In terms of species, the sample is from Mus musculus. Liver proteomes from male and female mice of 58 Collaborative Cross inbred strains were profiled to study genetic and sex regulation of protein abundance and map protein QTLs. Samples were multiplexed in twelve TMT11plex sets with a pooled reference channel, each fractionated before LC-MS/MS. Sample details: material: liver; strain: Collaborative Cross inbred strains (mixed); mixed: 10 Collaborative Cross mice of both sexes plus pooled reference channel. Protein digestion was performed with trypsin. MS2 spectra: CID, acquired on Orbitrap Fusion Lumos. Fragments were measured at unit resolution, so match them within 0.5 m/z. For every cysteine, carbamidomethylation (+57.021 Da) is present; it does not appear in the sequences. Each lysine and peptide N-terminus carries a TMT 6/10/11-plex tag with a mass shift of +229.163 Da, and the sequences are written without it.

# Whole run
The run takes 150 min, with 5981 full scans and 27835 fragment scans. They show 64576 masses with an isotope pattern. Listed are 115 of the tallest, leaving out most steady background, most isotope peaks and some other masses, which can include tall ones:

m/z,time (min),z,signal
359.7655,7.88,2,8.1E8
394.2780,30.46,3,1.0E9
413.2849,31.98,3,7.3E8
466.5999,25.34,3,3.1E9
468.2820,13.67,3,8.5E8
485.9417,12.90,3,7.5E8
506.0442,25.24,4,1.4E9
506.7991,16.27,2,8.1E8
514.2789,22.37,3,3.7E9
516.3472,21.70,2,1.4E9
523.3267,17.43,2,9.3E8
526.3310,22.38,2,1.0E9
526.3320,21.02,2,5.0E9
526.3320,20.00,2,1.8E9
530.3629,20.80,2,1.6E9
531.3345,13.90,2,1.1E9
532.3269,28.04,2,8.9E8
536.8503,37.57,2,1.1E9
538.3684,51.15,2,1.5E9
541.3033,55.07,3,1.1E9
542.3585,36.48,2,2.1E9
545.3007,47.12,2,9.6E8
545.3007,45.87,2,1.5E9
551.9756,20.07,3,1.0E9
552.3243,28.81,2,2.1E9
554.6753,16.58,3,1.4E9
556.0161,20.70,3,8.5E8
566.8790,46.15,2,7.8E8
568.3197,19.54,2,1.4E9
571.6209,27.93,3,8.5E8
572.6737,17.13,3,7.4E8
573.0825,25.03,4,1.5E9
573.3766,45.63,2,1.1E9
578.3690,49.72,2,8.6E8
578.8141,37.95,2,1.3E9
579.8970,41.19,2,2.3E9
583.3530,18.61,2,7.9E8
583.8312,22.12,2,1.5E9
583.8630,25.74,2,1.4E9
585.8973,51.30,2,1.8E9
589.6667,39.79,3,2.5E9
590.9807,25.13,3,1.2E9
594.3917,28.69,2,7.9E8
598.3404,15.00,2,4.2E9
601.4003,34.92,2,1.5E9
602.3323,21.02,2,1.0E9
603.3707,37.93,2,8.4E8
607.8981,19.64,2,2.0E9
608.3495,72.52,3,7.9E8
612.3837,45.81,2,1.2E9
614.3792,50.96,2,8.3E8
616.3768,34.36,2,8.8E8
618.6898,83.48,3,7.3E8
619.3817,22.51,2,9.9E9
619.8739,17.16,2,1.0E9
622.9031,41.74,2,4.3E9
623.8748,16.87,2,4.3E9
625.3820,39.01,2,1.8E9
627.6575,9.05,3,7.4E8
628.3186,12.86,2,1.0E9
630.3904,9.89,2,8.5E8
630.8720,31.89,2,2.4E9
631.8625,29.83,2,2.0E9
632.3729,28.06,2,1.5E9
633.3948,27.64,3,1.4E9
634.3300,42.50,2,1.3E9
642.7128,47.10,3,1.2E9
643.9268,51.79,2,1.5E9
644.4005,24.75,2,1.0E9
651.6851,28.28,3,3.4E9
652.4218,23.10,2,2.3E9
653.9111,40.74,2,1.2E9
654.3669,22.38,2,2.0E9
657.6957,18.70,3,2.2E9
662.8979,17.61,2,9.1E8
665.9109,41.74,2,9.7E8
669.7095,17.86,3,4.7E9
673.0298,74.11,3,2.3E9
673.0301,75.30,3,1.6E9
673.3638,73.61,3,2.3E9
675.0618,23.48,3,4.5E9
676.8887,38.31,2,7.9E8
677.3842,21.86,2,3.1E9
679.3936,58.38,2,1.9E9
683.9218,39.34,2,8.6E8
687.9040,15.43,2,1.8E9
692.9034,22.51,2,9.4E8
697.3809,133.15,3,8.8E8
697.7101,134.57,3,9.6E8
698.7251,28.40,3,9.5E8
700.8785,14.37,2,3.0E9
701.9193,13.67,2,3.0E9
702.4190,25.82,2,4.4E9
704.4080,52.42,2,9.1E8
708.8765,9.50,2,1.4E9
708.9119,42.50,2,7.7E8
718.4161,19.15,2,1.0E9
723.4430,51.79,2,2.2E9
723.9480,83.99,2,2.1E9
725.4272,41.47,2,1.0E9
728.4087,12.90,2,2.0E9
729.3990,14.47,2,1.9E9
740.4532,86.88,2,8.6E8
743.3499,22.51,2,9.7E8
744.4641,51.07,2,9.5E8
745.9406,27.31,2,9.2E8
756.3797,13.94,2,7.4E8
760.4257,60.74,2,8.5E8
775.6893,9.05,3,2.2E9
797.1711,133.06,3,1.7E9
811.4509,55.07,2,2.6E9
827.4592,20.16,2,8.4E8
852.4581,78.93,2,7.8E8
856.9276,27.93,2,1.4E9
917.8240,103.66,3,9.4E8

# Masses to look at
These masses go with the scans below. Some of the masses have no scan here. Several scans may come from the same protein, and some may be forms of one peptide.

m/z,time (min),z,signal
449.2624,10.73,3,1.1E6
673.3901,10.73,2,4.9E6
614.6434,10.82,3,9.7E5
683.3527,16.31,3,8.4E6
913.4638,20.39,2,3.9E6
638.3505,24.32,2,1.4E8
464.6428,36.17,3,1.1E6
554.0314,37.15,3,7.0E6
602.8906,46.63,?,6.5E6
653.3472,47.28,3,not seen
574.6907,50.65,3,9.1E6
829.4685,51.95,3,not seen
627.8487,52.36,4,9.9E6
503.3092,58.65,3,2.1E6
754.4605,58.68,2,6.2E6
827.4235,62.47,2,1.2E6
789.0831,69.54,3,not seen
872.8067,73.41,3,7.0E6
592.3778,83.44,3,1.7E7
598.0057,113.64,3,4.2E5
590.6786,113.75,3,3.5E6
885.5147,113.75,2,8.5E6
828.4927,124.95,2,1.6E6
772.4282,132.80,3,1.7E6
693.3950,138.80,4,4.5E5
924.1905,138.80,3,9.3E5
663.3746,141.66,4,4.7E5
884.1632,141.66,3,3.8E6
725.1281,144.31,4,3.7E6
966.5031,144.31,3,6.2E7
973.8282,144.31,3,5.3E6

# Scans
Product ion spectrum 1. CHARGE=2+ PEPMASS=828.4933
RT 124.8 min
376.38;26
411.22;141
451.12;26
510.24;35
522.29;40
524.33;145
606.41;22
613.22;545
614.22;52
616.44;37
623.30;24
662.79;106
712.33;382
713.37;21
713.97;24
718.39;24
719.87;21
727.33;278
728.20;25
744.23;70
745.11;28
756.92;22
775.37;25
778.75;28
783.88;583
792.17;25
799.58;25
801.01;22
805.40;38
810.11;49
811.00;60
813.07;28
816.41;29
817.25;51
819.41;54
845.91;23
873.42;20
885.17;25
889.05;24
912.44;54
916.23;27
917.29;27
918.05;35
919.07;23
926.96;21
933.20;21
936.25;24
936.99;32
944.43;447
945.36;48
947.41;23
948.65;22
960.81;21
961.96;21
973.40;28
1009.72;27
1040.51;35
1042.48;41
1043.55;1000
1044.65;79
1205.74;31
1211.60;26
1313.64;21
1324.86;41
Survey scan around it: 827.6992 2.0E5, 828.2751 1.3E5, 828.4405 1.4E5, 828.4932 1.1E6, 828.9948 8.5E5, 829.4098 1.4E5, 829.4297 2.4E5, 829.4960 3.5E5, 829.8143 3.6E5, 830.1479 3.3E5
What each peak is:
613.22: y6
712.33: y7 +V
912.44: y9 +SI
1040.51: y10 +Q
1313.64: y13 +SSV
616.44: b4
944.43: b7 +QSI
1043.55: b8 +V
1211.60: b10 +PA
1324.86: b11 +L
727.33: b5-NH3
819.41: precursor-H2O++
614.22: y6 isotope
713.37: y7 isotope
728.20: b5-NH3 isotope
945.36: b7 isotope
1044.65: b8 isotope
First choice: ISSVQSIVPALEIA
Probability correct: 99%

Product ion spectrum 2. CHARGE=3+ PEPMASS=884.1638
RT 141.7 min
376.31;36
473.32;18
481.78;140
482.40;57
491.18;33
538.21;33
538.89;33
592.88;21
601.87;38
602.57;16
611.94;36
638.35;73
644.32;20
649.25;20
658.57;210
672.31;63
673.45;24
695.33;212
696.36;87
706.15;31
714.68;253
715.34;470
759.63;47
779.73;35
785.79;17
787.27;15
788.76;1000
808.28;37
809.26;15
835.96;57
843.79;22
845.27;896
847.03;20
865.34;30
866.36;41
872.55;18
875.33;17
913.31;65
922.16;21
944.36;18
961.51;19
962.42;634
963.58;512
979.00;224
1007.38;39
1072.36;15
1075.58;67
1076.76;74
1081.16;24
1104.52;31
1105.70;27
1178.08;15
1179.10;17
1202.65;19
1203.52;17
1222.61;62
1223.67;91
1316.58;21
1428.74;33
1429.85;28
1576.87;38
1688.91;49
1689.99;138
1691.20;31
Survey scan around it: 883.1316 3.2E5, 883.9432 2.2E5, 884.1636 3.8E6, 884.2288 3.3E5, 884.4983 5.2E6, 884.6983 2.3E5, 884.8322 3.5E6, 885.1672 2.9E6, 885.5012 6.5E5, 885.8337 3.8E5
What each peak is:
376.31: y1 +K
491.18: y2 +D
638.35: y3 +F
695.33: y4 +G
808.28: y5 +L
865.34: y6 +G
962.42: y7 +P
481.78: y7++
1075.58: y8 +L
538.21: y8++
1222.61: y9 +F
611.94: y9++
672.31: b4
1202.65: b10
601.87: b10++
658.57: b11++ +L
1428.74: b12 +I
715.34: b12++
788.76: b13++ +F
1688.91: b14 +L
845.27: b14++
922.16: b16++ +PG
979.00: b17++ +L
592.88: b10-H2O++
835.96: b14-H2O++
673.45: b4 isotope
696.36: y4 isotope
809.26: y5 isotope
1203.52: b10 isotope
1429.85: b12 isotope
First choice: EEALSTGGLDLIFLPGLGFDK
Probability correct: 99%

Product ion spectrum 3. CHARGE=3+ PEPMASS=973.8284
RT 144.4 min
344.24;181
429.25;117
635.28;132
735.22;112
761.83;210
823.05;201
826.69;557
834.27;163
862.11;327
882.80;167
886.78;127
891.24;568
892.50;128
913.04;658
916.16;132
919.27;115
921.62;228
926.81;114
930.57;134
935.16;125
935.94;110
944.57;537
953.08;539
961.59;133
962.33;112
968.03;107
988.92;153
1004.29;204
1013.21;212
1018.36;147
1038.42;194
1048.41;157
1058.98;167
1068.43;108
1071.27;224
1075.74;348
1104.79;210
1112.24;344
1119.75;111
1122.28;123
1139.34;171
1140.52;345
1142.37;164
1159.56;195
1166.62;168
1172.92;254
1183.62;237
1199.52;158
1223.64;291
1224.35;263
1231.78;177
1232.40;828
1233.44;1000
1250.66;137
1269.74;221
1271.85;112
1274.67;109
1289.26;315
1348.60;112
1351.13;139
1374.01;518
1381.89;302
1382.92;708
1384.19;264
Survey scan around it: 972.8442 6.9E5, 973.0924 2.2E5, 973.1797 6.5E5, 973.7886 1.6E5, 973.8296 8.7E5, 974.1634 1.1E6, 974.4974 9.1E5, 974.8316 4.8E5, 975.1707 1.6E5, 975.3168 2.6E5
What each peak is:
735.22: y6
834.27: y7 +V
921.62: y8 +S
1068.43: y9 +F
635.28: y11++ +EA
988.92: y17++
1038.42: y18++ +V
1119.75: y19++ +Y
1183.62: y20++ +Q
1232.40: y21++ +P
344.24: b1 +N
944.57: b6
1274.67: b9 +SNE
826.69: b12++ +LLE[+21.9819]
891.24: b13++ +E
926.81: b14++ +A
1166.62: b18++
429.25: a2
968.03: precursor-H2O+++
First choice: NLPQYVSNELLEEAFSVFGQVER with a sodium ion in place of a proton (+21.982 Da) (unlocalised)
Probability correct: 90%

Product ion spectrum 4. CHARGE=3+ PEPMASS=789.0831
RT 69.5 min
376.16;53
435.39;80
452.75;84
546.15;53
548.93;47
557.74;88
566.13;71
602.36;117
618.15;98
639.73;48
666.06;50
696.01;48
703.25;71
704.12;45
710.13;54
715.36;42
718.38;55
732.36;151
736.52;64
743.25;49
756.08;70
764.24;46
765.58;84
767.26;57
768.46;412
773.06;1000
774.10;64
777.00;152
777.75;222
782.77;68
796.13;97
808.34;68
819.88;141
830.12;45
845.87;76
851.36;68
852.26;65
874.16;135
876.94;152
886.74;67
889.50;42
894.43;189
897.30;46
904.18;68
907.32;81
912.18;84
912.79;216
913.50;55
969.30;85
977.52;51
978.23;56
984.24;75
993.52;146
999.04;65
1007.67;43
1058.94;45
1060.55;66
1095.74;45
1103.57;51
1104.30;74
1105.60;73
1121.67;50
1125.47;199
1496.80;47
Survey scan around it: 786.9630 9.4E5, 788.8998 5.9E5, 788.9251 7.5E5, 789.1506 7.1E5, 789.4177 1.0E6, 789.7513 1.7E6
What each peak is:
376.16: y1 +K
732.36: y4 +NNQ
435.39: y5++ +H
736.52: y10++
602.36: b3 +VSW
765.58: b4 +Y
894.43: b5 +E
993.52: b6 +V
1121.67: b7 +Q
618.15: b8++ +L
1496.80: b10 +FD
715.36: y4-NH3
1103.57: b7-H2O
808.34: b11-H2O++
557.74: y7-NH3++ or y7-H2O++
First choice: VSWYEVQLFDHNNQK
Probability correct: 99%

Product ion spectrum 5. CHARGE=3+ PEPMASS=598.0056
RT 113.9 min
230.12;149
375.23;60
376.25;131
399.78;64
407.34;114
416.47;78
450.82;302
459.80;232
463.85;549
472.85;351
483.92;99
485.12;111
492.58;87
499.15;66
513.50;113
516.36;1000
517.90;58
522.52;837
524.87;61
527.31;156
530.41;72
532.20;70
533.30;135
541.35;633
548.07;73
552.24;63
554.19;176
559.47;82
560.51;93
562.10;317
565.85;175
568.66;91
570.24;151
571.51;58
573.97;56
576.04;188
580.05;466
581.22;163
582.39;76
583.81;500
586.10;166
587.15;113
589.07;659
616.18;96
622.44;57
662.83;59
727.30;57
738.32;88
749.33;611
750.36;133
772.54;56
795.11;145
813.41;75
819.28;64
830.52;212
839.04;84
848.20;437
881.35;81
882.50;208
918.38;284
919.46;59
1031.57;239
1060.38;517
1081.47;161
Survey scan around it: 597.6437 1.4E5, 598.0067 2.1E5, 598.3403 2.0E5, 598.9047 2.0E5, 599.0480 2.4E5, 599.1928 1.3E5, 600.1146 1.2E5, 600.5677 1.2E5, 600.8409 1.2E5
What each peak is: -
First choice: not identified

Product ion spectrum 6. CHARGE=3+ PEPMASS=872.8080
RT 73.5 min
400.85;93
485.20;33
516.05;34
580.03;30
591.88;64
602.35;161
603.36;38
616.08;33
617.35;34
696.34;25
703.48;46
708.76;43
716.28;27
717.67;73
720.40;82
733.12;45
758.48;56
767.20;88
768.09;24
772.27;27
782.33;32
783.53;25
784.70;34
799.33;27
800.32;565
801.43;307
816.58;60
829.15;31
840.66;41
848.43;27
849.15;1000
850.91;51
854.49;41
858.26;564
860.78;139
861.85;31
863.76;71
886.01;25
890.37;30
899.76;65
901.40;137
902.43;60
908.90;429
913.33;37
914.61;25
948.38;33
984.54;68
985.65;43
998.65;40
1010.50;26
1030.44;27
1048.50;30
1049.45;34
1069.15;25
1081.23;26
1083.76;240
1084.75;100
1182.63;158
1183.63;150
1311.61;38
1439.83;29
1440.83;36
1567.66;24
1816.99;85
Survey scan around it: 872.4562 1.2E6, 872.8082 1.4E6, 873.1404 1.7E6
What each peak is:
1048.50: y7
767.20: y11++
1083.76: b9
1182.63: b10 +V
591.88: b10++
1311.61: b11 +E
1439.83: b12 +Q
720.40: b12++
908.90: b15++ +ECS
1084.75: b9 isotope
First choice: AILEGAGQNVEQECSLLAKQ
Probability correct: 75%
Could also be: none of these, 25%

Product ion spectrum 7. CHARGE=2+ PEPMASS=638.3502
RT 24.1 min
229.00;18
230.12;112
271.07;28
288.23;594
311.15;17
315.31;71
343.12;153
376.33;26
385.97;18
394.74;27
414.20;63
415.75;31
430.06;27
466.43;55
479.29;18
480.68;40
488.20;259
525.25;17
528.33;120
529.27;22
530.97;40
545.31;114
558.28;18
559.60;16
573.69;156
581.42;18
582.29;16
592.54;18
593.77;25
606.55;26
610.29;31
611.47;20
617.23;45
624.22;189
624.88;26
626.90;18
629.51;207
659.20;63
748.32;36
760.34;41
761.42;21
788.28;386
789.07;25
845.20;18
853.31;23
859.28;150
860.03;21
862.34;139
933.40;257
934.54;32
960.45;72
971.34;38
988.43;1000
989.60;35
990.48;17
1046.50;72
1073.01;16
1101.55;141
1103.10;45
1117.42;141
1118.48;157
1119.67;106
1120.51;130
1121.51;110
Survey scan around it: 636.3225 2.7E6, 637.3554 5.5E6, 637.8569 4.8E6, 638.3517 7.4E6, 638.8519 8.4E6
What each peak is:
288.23: y2 +IR
488.20: y4 +AE
617.23: y5 +E
748.32: y6 +M
862.34: y7 +N
933.40: y8 +A
343.12: b1 +L
414.20: b2 +A
528.33: b3 +N
659.20: b4 +M
788.28: b5 +E
859.28: b6 +A
988.43: b7 +E
1101.55: b8 +I
271.07: y2-NH3
971.34: b7-NH3
315.31: a1
760.34: a5
960.45: a7
629.51: precursor-H2O++
529.27: b3 isotope
934.54: y8 isotope
989.60: b7 isotope
First choice: LANMEAEIR
Probability correct: 99%

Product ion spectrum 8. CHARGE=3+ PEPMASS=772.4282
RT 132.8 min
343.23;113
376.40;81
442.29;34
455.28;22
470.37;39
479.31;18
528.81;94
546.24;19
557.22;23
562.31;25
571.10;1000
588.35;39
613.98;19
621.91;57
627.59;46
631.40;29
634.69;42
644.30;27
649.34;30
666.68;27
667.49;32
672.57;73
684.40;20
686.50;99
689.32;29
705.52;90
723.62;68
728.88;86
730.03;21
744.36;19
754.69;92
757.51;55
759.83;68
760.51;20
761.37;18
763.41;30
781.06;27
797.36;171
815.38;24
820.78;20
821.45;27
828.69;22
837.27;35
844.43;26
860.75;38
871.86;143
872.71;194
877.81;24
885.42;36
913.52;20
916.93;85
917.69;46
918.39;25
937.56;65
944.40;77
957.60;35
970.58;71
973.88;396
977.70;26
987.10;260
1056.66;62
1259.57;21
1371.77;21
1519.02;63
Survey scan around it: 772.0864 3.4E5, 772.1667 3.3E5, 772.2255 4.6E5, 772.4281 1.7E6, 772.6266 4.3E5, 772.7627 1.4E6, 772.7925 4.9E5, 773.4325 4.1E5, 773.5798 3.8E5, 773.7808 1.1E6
What each peak is:
343.23: y3 +PAR
442.29: y4 +V
571.10: y5 +E
797.36: y7 +PE
944.40: y8 +F
1259.57: y11 +GEE
644.30: b4
757.51: b5 +L
844.43: b6 +S
957.60: b7 +L
1056.66: b8 +V
1371.77: b11 +GEE
686.50: b11++
759.83: b12++ +F
872.71: b14++ +PE
937.56: b15++ +E
987.10: b16++ +V
First choice: TSLILSLVGEEFPEEVPAR
Probability correct: 99%

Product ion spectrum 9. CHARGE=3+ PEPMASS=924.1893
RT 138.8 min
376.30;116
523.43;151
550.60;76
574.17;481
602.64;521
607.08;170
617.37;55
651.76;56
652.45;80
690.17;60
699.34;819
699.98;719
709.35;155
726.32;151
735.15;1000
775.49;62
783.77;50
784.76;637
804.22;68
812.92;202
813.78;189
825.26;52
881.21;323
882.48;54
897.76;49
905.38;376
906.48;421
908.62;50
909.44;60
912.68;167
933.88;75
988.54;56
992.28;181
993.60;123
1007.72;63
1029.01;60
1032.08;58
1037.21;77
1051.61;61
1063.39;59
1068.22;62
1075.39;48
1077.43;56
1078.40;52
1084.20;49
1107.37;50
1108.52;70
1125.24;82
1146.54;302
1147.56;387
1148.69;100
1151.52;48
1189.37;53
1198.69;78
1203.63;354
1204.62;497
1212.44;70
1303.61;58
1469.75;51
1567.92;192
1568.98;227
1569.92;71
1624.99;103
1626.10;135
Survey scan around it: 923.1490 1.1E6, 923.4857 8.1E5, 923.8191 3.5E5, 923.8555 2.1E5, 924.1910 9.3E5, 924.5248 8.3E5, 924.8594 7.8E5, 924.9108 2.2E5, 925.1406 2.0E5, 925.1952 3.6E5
What each peak is:
376.30: y1 +K
523.43: y2 +F
709.35: y3 +W
905.38: y5 +PV
992.28: y6 +S
1146.54: y8 +PG
574.17: y8++
1203.63: y9 +G
602.64: y9++
651.76: y10++ +V
1212.44: b10
607.08: b10++
699.34: b12++ +NA
735.15: b13++ +A
1567.92: b14 +V
784.76: b14++
1624.99: b15 +G
812.92: b15++
775.49: b14-H2O++
881.21: b17-H2O++
726.32: b13-H2O++ or b13-NH3++
1568.98: b14 isotope
First choice: LGVGETLEALNAAVGPGSPVWFK
Probability correct: 99%

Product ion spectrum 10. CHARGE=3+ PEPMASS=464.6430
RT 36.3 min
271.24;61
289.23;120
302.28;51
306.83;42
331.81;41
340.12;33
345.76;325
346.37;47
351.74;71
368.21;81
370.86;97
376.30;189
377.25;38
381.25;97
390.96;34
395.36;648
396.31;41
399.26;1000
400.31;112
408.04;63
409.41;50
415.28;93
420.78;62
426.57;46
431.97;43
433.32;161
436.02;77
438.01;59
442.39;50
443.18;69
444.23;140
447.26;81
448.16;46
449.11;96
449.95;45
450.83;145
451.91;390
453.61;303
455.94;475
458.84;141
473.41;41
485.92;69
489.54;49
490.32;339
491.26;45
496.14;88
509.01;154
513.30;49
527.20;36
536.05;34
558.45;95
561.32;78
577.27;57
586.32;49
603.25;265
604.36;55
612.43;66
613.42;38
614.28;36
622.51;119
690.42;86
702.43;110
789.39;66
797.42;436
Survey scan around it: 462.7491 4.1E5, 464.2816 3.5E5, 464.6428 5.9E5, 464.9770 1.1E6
What each peak is:
376.30: y1 +K
490.32: y2 +N
603.25: y3 +L
702.43: y4 +V
351.74: y4++
577.27: b3 +PHL
289.23: b3++
690.42: b4 +L
345.76: b4++
789.39: b5 +V
395.36: b5++
451.91: b6++ +L
509.01: b7++ +N
458.84: precursor-H2O+++
377.25: y1 isotope
491.26: y2 isotope
604.36: y3 isotope
First choice: PHLLVLNK
Probability correct: 75%
Could also be: none of these, 25%

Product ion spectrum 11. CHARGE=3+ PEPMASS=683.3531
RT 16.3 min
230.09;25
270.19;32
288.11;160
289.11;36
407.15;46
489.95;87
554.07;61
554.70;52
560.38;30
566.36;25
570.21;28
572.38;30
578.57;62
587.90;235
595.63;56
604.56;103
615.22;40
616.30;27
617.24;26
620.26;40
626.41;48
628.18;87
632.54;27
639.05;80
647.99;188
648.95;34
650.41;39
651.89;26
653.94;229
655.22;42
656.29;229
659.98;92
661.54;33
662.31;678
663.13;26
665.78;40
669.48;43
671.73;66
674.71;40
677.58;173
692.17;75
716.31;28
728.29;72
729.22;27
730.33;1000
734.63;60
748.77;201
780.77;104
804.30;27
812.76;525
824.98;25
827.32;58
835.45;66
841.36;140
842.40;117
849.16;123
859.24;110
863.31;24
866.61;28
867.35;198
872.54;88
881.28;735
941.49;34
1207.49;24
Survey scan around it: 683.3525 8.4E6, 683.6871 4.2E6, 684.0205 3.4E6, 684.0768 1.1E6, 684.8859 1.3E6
What each peak is:
288.11: y3 +PTA
941.49: y8
1207.49: y10 +HE
604.56: y10++
615.22: b4
728.29: b5 +L
841.36: b6 +L
489.95: b7++ +H
628.18: b9++ +EM[+15.9949]
748.77: b11++ +QI
812.76: b12++ +Q
881.28: b13++ +H
587.90: b13+++
653.94: b15+++ +PT
407.15: y4-H2O
677.58: precursor-H2O+++
729.22: b5 isotope
First choice: DGNVLLHEM[+15.9949]QIQHPTA
Probability correct: 99%

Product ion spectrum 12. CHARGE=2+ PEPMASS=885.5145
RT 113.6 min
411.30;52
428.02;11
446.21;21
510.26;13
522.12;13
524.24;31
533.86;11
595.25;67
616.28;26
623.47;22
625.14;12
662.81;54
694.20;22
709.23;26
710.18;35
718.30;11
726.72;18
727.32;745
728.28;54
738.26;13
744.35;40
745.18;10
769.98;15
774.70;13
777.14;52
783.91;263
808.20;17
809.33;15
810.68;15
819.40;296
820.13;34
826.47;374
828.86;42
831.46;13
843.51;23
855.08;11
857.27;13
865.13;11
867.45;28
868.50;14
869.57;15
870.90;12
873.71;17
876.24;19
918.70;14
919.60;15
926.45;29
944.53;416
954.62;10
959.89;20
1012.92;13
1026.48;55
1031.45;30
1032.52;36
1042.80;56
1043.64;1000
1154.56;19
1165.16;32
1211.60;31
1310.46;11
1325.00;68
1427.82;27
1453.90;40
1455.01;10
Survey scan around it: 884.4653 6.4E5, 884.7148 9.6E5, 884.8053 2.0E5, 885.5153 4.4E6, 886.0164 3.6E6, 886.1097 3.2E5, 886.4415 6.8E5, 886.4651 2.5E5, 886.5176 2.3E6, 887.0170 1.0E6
Relative to scan 1, this peptide measures about 114.04 Da heavier. Recurring here: scan 1's b4, b7, b8, b10 and b11. Moved by the same mass: scan 1's y6 to 727.32 (y7 here), y7 to 826.47 (y8 here), y13 to 1427.82 (y14 here).
What each peak is:
446.21: y4
727.32: y7 +PAL
826.47: y8 +V
1427.82: y14
616.28: b4
744.35: b5 +Q
944.53: b7 +SI
1043.64: b8 +V
1211.60: b10 +PA
1325.00: b11 +L
1453.90: b12 +E
709.23: y7-H2O
926.45: b7-H2O
728.28: y7 isotope
745.18: b5 isotope
1455.01: b12 isotope
First choice: ISSVQSIVPALEIAN
Probability correct: 99%

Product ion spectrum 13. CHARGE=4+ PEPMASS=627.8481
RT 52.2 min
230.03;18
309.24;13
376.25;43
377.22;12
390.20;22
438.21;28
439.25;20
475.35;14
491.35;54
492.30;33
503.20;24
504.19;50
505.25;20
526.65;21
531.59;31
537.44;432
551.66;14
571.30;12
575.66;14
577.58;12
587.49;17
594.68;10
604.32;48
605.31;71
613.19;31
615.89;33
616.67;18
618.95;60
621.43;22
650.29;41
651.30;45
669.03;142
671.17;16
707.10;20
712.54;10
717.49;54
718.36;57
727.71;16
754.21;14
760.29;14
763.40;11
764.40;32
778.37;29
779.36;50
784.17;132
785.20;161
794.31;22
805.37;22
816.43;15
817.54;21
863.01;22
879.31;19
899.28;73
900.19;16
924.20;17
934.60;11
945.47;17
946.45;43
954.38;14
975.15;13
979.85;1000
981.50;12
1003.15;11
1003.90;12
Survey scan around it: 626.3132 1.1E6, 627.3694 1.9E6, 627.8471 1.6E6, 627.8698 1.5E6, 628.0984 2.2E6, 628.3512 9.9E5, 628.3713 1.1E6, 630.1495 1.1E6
What each peak is:
376.25: y1 +K
504.19: y2 +Q
526.65: y7++
805.37: y10++ +SLK
537.44: y10+++
863.01: y11++ +D
390.20: b1 +C
503.20: b2 +I
784.17: b5 +PAL
899.28: b6 +D
669.03: y14+++ or b14+++
377.22: y1 isotope
505.25: y2 isotope
900.19: b6 isotope
First choice: CIPALDSLKPANEDQK and a sodium ion in place of a proton (+21.982 Da), position not fixed by the fragments
Probability correct: 85%
Could also be: none of these, 15%

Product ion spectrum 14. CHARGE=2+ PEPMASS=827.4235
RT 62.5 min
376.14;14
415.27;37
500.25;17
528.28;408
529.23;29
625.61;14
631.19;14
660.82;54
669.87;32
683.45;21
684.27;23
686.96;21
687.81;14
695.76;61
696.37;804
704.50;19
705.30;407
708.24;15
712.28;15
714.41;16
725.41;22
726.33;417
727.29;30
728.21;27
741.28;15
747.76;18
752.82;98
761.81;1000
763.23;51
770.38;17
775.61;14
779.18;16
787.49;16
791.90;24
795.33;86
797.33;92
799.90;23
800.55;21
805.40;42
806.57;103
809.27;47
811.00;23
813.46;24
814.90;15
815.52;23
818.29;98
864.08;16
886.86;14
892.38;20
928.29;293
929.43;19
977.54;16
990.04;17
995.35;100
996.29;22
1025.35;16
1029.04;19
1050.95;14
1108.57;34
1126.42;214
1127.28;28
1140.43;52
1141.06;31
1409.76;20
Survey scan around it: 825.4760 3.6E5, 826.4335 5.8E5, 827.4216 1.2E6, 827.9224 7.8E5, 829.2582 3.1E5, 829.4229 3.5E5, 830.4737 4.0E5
What each peak is: -
First choice: no reliable match

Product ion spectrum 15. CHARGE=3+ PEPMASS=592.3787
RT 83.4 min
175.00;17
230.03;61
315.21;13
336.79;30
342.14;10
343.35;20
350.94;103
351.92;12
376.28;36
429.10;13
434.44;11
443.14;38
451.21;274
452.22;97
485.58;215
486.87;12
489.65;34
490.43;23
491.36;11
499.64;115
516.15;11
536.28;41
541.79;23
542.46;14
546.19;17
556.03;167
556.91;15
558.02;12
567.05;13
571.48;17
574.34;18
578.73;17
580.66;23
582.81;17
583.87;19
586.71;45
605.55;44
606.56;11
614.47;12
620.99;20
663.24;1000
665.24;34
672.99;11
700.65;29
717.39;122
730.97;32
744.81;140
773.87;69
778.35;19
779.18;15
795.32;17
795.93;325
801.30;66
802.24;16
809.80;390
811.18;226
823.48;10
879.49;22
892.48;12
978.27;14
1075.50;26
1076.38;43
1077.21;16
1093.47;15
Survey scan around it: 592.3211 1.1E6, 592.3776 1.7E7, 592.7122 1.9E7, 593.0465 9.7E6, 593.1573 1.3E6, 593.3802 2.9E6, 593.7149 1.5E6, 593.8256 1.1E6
What each peak is:
451.21: y3 +YLR
665.24: y5 +VD
489.65: y8++ +SLI
1075.50: y9 +P
717.39: y10++ +K
700.65: b2 +IK
350.94: b2++
443.14: b4++ +PS
499.64: b5++ +L
556.03: b6++ +I
605.55: b7++ +V
663.24: b8++ +D
744.81: b9++ +Y
801.30: b10++ +L
586.71: precursor-H2O+++
452.22: y3 isotope
First choice: IKPSLIVDYLR
Probability correct: 99%

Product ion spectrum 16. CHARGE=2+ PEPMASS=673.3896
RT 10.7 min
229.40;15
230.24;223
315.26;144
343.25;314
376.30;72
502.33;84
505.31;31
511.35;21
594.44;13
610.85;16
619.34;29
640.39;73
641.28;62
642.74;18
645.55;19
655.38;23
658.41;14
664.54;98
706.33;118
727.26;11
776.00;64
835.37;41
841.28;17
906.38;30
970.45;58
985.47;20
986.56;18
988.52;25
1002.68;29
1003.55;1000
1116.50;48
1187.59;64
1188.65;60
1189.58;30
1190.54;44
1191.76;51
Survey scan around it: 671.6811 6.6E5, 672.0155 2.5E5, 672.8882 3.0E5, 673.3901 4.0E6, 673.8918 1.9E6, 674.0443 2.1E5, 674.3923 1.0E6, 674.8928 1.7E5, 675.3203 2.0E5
What each peak is:
376.30: y1 +K
505.31: y2 +E
619.34: y3 +N
706.33: y4 +S
835.37: y5 +E
906.38: y6 +A
1003.55: y7 +P
502.33: y7++
343.25: b1 +L
511.35: b3 +PA
640.39: b4 +E
970.45: b7 +SNE
985.47: y7-H2O
315.26: a1
664.54: precursor-H2O++
First choice: LPAESNEK
Probability correct: 99%

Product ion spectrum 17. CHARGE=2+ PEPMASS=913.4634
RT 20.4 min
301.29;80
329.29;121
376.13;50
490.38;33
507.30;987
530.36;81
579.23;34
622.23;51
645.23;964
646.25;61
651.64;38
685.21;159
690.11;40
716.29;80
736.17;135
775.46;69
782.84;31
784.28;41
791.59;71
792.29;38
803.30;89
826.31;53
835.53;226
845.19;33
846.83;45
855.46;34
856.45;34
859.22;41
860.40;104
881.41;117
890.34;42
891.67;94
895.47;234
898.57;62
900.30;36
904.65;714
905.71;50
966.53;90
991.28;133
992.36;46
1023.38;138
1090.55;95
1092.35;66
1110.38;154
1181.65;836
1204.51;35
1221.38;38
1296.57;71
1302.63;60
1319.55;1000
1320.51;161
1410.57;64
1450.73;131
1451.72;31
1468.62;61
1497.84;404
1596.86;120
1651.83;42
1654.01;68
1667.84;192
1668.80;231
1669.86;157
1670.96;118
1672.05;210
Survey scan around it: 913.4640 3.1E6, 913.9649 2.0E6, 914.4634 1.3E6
What each peak is:
376.13: y1 +K
507.30: y2 +M
622.23: y3 +D
736.17: y4 +N
835.53: y5 +V
966.53: y6 +M
1023.38: y7 +G
1110.38: y8 +S
1181.65: y9 +A
1296.57: y10 +D
1410.57: y11 +N
1497.84: y12 +S
329.29: b1 +V
530.36: b3 +SN
645.23: b4 +D
716.29: b5 +A
803.30: b6 +S
860.40: b7 +G
991.28: b8 +M
1090.55: b9 +V
1204.51: b10 +N
1319.55: b11 +D
1450.73: b12 +M
490.38: y2-NH3
1302.63: b11-NH3
301.29: a1
775.46: a6
904.65: precursor-H2O++
646.25: b4 isotope
992.36: b8 isotope
1320.51: b11 isotope
1451.72: b12 isotope
First choice: VSNDASGMVNDMK
Probability correct: 99%

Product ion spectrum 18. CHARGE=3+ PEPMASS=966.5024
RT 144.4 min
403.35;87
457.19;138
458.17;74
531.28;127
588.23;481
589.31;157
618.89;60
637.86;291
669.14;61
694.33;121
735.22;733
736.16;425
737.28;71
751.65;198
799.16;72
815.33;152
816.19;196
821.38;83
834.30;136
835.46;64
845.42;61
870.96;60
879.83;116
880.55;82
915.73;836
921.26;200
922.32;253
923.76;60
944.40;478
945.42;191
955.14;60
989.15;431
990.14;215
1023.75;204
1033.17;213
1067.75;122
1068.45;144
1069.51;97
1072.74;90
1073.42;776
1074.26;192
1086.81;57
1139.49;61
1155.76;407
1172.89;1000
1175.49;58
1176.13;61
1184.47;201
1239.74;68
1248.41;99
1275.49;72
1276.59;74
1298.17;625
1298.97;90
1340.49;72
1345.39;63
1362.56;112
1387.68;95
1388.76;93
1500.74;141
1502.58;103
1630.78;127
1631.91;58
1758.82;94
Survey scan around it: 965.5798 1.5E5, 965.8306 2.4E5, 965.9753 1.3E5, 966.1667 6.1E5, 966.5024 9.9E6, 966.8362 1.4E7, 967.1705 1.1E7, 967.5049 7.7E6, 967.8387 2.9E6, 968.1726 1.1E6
Relative to scan 3, the neutral mass is about 21.98 Da lighter. The peaks in common include that scan's b6, y6, y7, y8 and y9. Moved by the same mass, divided by the ion's charge: that scan's b12++ to 815.33, b13++ to 879.83, b14++ to 915.73, b18++ to 1155.76, y20++ to 1172.89.
What each peak is:
531.28: y4
588.23: y5 +G
735.22: y6 +F
834.30: y7 +V
921.26: y8 +S
1068.45: y9 +F
1139.49: y10 +A
1172.89: y20++
457.19: b2 +NL
845.42: b5 +PQY
944.40: b6 +V
637.86: b9++ +SNE
1387.68: b10 +L
694.33: b10++
1500.74: b11 +L
815.33: b12++ +E
1758.82: b13 +E
879.83: b13++
915.73: b14++ +A
989.15: b15++ +F
1155.76: b18++ +SVF
1184.47: b19++ +G
1248.41: b20++ +Q
1298.17: b21++ +V
1362.56: b22++ +E
870.96: b13-H2O++
1073.42: b17-H2O++
589.31: y5 isotope
736.16: y6 isotope
835.46: y7 isotope
945.42: b6 isotope
1069.51: y9 isotope
1388.76: b10 isotope
First choice: NLPQYVSNELLEEAFSVFGQVER
Probability correct: 99%

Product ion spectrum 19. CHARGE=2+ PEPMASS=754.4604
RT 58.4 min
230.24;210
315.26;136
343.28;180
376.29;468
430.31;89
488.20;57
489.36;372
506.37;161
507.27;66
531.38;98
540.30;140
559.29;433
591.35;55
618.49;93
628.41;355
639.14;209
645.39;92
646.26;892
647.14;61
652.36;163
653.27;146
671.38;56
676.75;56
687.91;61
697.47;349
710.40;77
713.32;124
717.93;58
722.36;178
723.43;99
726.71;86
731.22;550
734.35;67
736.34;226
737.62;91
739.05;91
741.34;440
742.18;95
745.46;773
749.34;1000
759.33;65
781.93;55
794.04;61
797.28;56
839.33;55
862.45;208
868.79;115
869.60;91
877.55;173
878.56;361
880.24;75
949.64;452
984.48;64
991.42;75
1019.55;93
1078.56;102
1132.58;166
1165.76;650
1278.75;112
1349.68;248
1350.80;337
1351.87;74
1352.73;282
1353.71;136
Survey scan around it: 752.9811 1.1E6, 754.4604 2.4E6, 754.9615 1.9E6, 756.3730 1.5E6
What each peak is:
376.29: y1 +K
489.36: y2 +L
652.36: y3 +Y
749.34: y4 +P
862.45: y5 +I
949.64: y6 +S
1078.56: y7 +E
1165.76: y8 +S
343.28: b1 +I
430.31: b2 +S
559.29: b3 +E
646.26: b4 +S
759.33: b5 +I
1019.55: b7 +PY
1132.58: b8 +L
628.41: b4-H2O
741.34: b5-H2O
315.26: a1
531.38: a3
991.42: a7
745.46: precursor-H2O++
647.14: b4 isotope
742.18: b5-H2O isotope
First choice: ISESIPYLK
Probability correct: 99%

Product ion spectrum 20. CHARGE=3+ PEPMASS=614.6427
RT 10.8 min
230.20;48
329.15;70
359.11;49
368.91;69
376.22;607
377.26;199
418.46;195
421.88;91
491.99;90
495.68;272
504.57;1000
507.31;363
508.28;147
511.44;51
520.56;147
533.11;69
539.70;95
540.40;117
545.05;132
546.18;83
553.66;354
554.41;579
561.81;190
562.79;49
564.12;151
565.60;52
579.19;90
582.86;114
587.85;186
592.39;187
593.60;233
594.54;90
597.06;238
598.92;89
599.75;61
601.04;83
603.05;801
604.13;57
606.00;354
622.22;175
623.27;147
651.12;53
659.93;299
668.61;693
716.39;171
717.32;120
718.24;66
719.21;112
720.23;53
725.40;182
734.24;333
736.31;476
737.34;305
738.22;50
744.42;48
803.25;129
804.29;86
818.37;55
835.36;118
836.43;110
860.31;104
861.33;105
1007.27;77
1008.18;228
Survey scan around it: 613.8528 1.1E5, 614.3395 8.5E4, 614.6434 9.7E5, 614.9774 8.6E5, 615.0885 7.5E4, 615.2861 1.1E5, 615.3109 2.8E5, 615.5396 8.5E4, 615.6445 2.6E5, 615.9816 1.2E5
Against scan 17, the neutral mass is about 15.99 Da heavier. Shared peaks include that scan's b5, b6, b7, y1, y2, y3, y4 and y5.
What each peak is:
376.22: y1 +K
507.31: y2 +M
622.22: y3 +D
736.31: y4 +N
835.36: y5 +V
491.99: y6++ +M[+15.9949]
520.56: y7++ +G
329.15: b1 +V
716.39: b5
803.25: b6 +S
860.31: b7 +G
504.57: b8++ +M[+15.9949]
553.66: b9++ +V
668.61: b11++ +ND
734.24: b12++ +M
818.37: y5-NH3
421.88: b7-H2O++
377.26: y1 isotope
508.28: y2 isotope
804.29: b6 isotope
First choice: VSNDASGM[+15.9949]VNDMK
Probability correct: 99%

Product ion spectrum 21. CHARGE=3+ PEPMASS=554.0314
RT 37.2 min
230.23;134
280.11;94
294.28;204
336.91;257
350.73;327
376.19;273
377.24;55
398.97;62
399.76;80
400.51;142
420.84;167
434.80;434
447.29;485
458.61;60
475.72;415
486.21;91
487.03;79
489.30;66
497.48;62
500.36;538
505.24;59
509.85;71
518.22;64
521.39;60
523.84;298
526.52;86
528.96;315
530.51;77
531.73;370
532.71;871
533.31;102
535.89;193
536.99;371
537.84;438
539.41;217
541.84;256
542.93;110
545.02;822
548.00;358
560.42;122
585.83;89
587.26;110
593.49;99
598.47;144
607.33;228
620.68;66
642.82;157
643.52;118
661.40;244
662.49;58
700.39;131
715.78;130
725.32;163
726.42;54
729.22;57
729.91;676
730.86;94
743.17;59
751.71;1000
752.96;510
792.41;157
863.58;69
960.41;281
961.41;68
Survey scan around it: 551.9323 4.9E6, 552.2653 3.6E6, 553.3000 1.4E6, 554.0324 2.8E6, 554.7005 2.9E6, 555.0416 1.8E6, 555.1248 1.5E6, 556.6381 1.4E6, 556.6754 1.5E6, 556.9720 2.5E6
What each peak is:
376.19: y1 +K
447.29: y2 +A
560.42: y3 +I
661.40: y4 +T
792.41: y5 +M
863.58: y6 +A
960.41: y7 +P
536.99: y8++ +I
587.26: b1 +K
294.28: b1++
700.39: b2 +I
350.73: b2++
434.80: b4++ +PA
500.36: b5++ +M
607.33: b7++ +TI
642.82: b8++ +A
541.84: b6-H2O++
598.47: b7-H2O++
548.00: precursor-H2O+++
377.24: y1 isotope
662.49: y4 isotope
961.41: y7 isotope
First choice: KIPAMTIAK
Probability correct: 99%

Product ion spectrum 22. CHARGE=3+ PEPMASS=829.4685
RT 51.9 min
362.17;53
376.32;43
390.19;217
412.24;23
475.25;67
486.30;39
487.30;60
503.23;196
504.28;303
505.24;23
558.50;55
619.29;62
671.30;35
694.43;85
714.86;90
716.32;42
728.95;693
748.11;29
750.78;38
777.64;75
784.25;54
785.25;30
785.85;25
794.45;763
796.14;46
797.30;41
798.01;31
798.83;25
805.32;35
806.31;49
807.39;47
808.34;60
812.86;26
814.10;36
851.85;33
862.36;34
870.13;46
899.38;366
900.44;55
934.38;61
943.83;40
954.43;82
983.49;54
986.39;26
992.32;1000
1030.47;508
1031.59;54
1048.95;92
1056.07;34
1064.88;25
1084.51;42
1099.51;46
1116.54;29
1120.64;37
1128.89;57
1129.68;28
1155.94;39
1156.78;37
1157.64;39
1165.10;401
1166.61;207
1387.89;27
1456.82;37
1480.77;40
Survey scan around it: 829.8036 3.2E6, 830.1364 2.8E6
Against scan 13, the neutral mass is about 21.98 Da lighter. The peaks in common include scan 13's b1, b2, b6, y1 and y2. Shifted by that mass, divided by the ion's charge: scan 13's y10++ to 794.45, y11++ to 851.85.
What each peak is:
376.32: y1 +K
504.28: y2 +Q
619.29: y3 +D
862.36: y5 +NE
1030.47: y7 +PA
1387.89: y8 +K
694.43: y8++
794.45: y10++ +SL
851.85: y11++ +D
1048.95: y15++
390.19: b1 +C
503.23: b2 +I
671.30: b4 +PA
899.38: b6 +LD
986.39: b7 +S
1099.51: b8 +L
1456.82: b9 +K
728.95: b9++
777.64: b10++ +P
812.86: b11++ +A
870.13: b12++ +N
1056.07: b15++ +EDQ
487.30: y2-NH3
362.17: a1
475.25: a2
992.32: b14++ or y14++
505.24: y2 isotope
900.44: b6 isotope
1031.59: y7 isotope
First choice: CIPALDSLKPANEDQK
Probability correct: 99%

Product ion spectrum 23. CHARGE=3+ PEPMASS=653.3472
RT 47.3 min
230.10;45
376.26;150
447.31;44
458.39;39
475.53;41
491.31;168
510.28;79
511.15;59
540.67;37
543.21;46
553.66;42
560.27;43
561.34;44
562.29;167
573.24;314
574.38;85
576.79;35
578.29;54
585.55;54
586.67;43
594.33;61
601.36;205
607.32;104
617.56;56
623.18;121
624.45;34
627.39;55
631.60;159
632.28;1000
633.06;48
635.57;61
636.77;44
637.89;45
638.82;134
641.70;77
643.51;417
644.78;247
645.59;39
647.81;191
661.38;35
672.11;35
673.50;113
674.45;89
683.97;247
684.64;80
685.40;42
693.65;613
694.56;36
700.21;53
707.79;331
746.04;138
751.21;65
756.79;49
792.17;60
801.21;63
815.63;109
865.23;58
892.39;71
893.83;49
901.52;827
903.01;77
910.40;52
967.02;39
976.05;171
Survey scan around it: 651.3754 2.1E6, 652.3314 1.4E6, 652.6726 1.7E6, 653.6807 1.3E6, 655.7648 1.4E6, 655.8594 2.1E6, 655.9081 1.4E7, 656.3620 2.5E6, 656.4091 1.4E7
What each peak is:
376.26: y1 +K
447.31: y2 +A
560.27: y3 +I
673.50: y4 +L
693.65: y10++
815.63: y12++ +ED
458.39: b2 +VE
573.24: b3 +D
643.51: b9++
684.64: y10-H2O++
574.38: b3 isotope
First choice: VEDLSTCNDLIAK with a sodium ion in place of a proton (+21.982 Da); the site is not settled
Probability correct: 90%

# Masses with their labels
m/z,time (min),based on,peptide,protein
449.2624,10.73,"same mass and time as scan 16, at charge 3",LPAESNEK,Osbp
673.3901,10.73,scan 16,LPAESNEK,Osbp
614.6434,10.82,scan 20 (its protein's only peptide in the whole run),VSNDASGM[+15.9949]VNDMK,Nup214 (rests on one peptide)
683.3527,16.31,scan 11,DGNVLLHEM[+15.9949]QIQHPTA,Cct6a (or a close relative)
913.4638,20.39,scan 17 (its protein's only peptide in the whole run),VSNDASGMVNDMK,Nup214 (rests on one peptide)
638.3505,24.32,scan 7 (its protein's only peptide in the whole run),LANMEAEIR,Mbl1 (rests on one peptide)
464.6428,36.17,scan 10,PHLLVLNK (uncertain),-
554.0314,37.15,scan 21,KIPAMTIAK,Hspd1
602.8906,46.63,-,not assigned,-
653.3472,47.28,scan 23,"VEDLSTCNDLIAK and a sodium ion in place of a proton (+21.982 Da), position not fixed by the fragments",Osbp
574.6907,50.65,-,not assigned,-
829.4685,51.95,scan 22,CIPALDSLKPANEDQK,Hspd1
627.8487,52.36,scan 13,"CIPALDSLKPANEDQK plus a sodium ion in place of a proton (+21.982 Da), site not determined",Hspd1
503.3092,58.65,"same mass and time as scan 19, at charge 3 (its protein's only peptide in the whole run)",ISESIPYLK,Asph (rests on one peptide)
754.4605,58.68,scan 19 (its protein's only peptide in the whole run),ISESIPYLK,Asph (rests on one peptide)
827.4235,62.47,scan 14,not assigned,-
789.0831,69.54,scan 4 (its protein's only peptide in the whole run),VSWYEVQLFDHNNQK,Ptprb (rests on one peptide)
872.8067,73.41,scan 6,AILEGAGQNVEQECSLLAKQ (uncertain),"Parp14, if the peptide is right"
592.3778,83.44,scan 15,IKPSLIVDYLR,Parp14
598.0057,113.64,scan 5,not assigned,-
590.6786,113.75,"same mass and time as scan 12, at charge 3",ISSVQSIVPALEIAN,Hspd1
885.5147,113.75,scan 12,ISSVQSIVPALEIAN,Hspd1
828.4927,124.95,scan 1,ISSVQSIVPALEIA,Hspd1
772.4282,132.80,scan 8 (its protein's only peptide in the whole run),TSLILSLVGEEFPEEVPAR,Rhot2 (rests on one peptide)
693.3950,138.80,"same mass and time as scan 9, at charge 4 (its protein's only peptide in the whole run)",LGVGETLEALNAAVGPGSPVWFK,Dalrd3 (rests on one peptide)
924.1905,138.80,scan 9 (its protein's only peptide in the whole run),LGVGETLEALNAAVGPGSPVWFK,Dalrd3 (rests on one peptide)
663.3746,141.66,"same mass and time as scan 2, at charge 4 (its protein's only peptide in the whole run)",EEALSTGGLDLIFLPGLGFDK,Mthfs (rests on one peptide)
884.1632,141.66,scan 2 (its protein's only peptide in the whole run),EEALSTGGLDLIFLPGLGFDK,Mthfs (rests on one peptide)
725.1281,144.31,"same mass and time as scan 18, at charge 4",NLPQYVSNELLEEAFSVFGQVER,Nono
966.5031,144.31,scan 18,NLPQYVSNELLEEAFSVFGQVER,Nono
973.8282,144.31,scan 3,"NLPQYVSNELLEEAFSVFGQVER and a sodium ion in place of a proton (+21.982 Da), position not fixed by the fragments",Nono

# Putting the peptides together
- Scans 1, 12, 13, 21 and 22: 4 peptides of 60 kDa heat shock protein, mitochondrial (Hspd1, P63038). These scans cover residues 251-265, 447-462 and 473-481 of its 573 residues.
- Scans 16 and 23: 2 peptides of Oxysterol-binding protein 1 (Osbp, Q3B7Z2). These scans cover residues 216-228 and 245-252 of its 805 residues.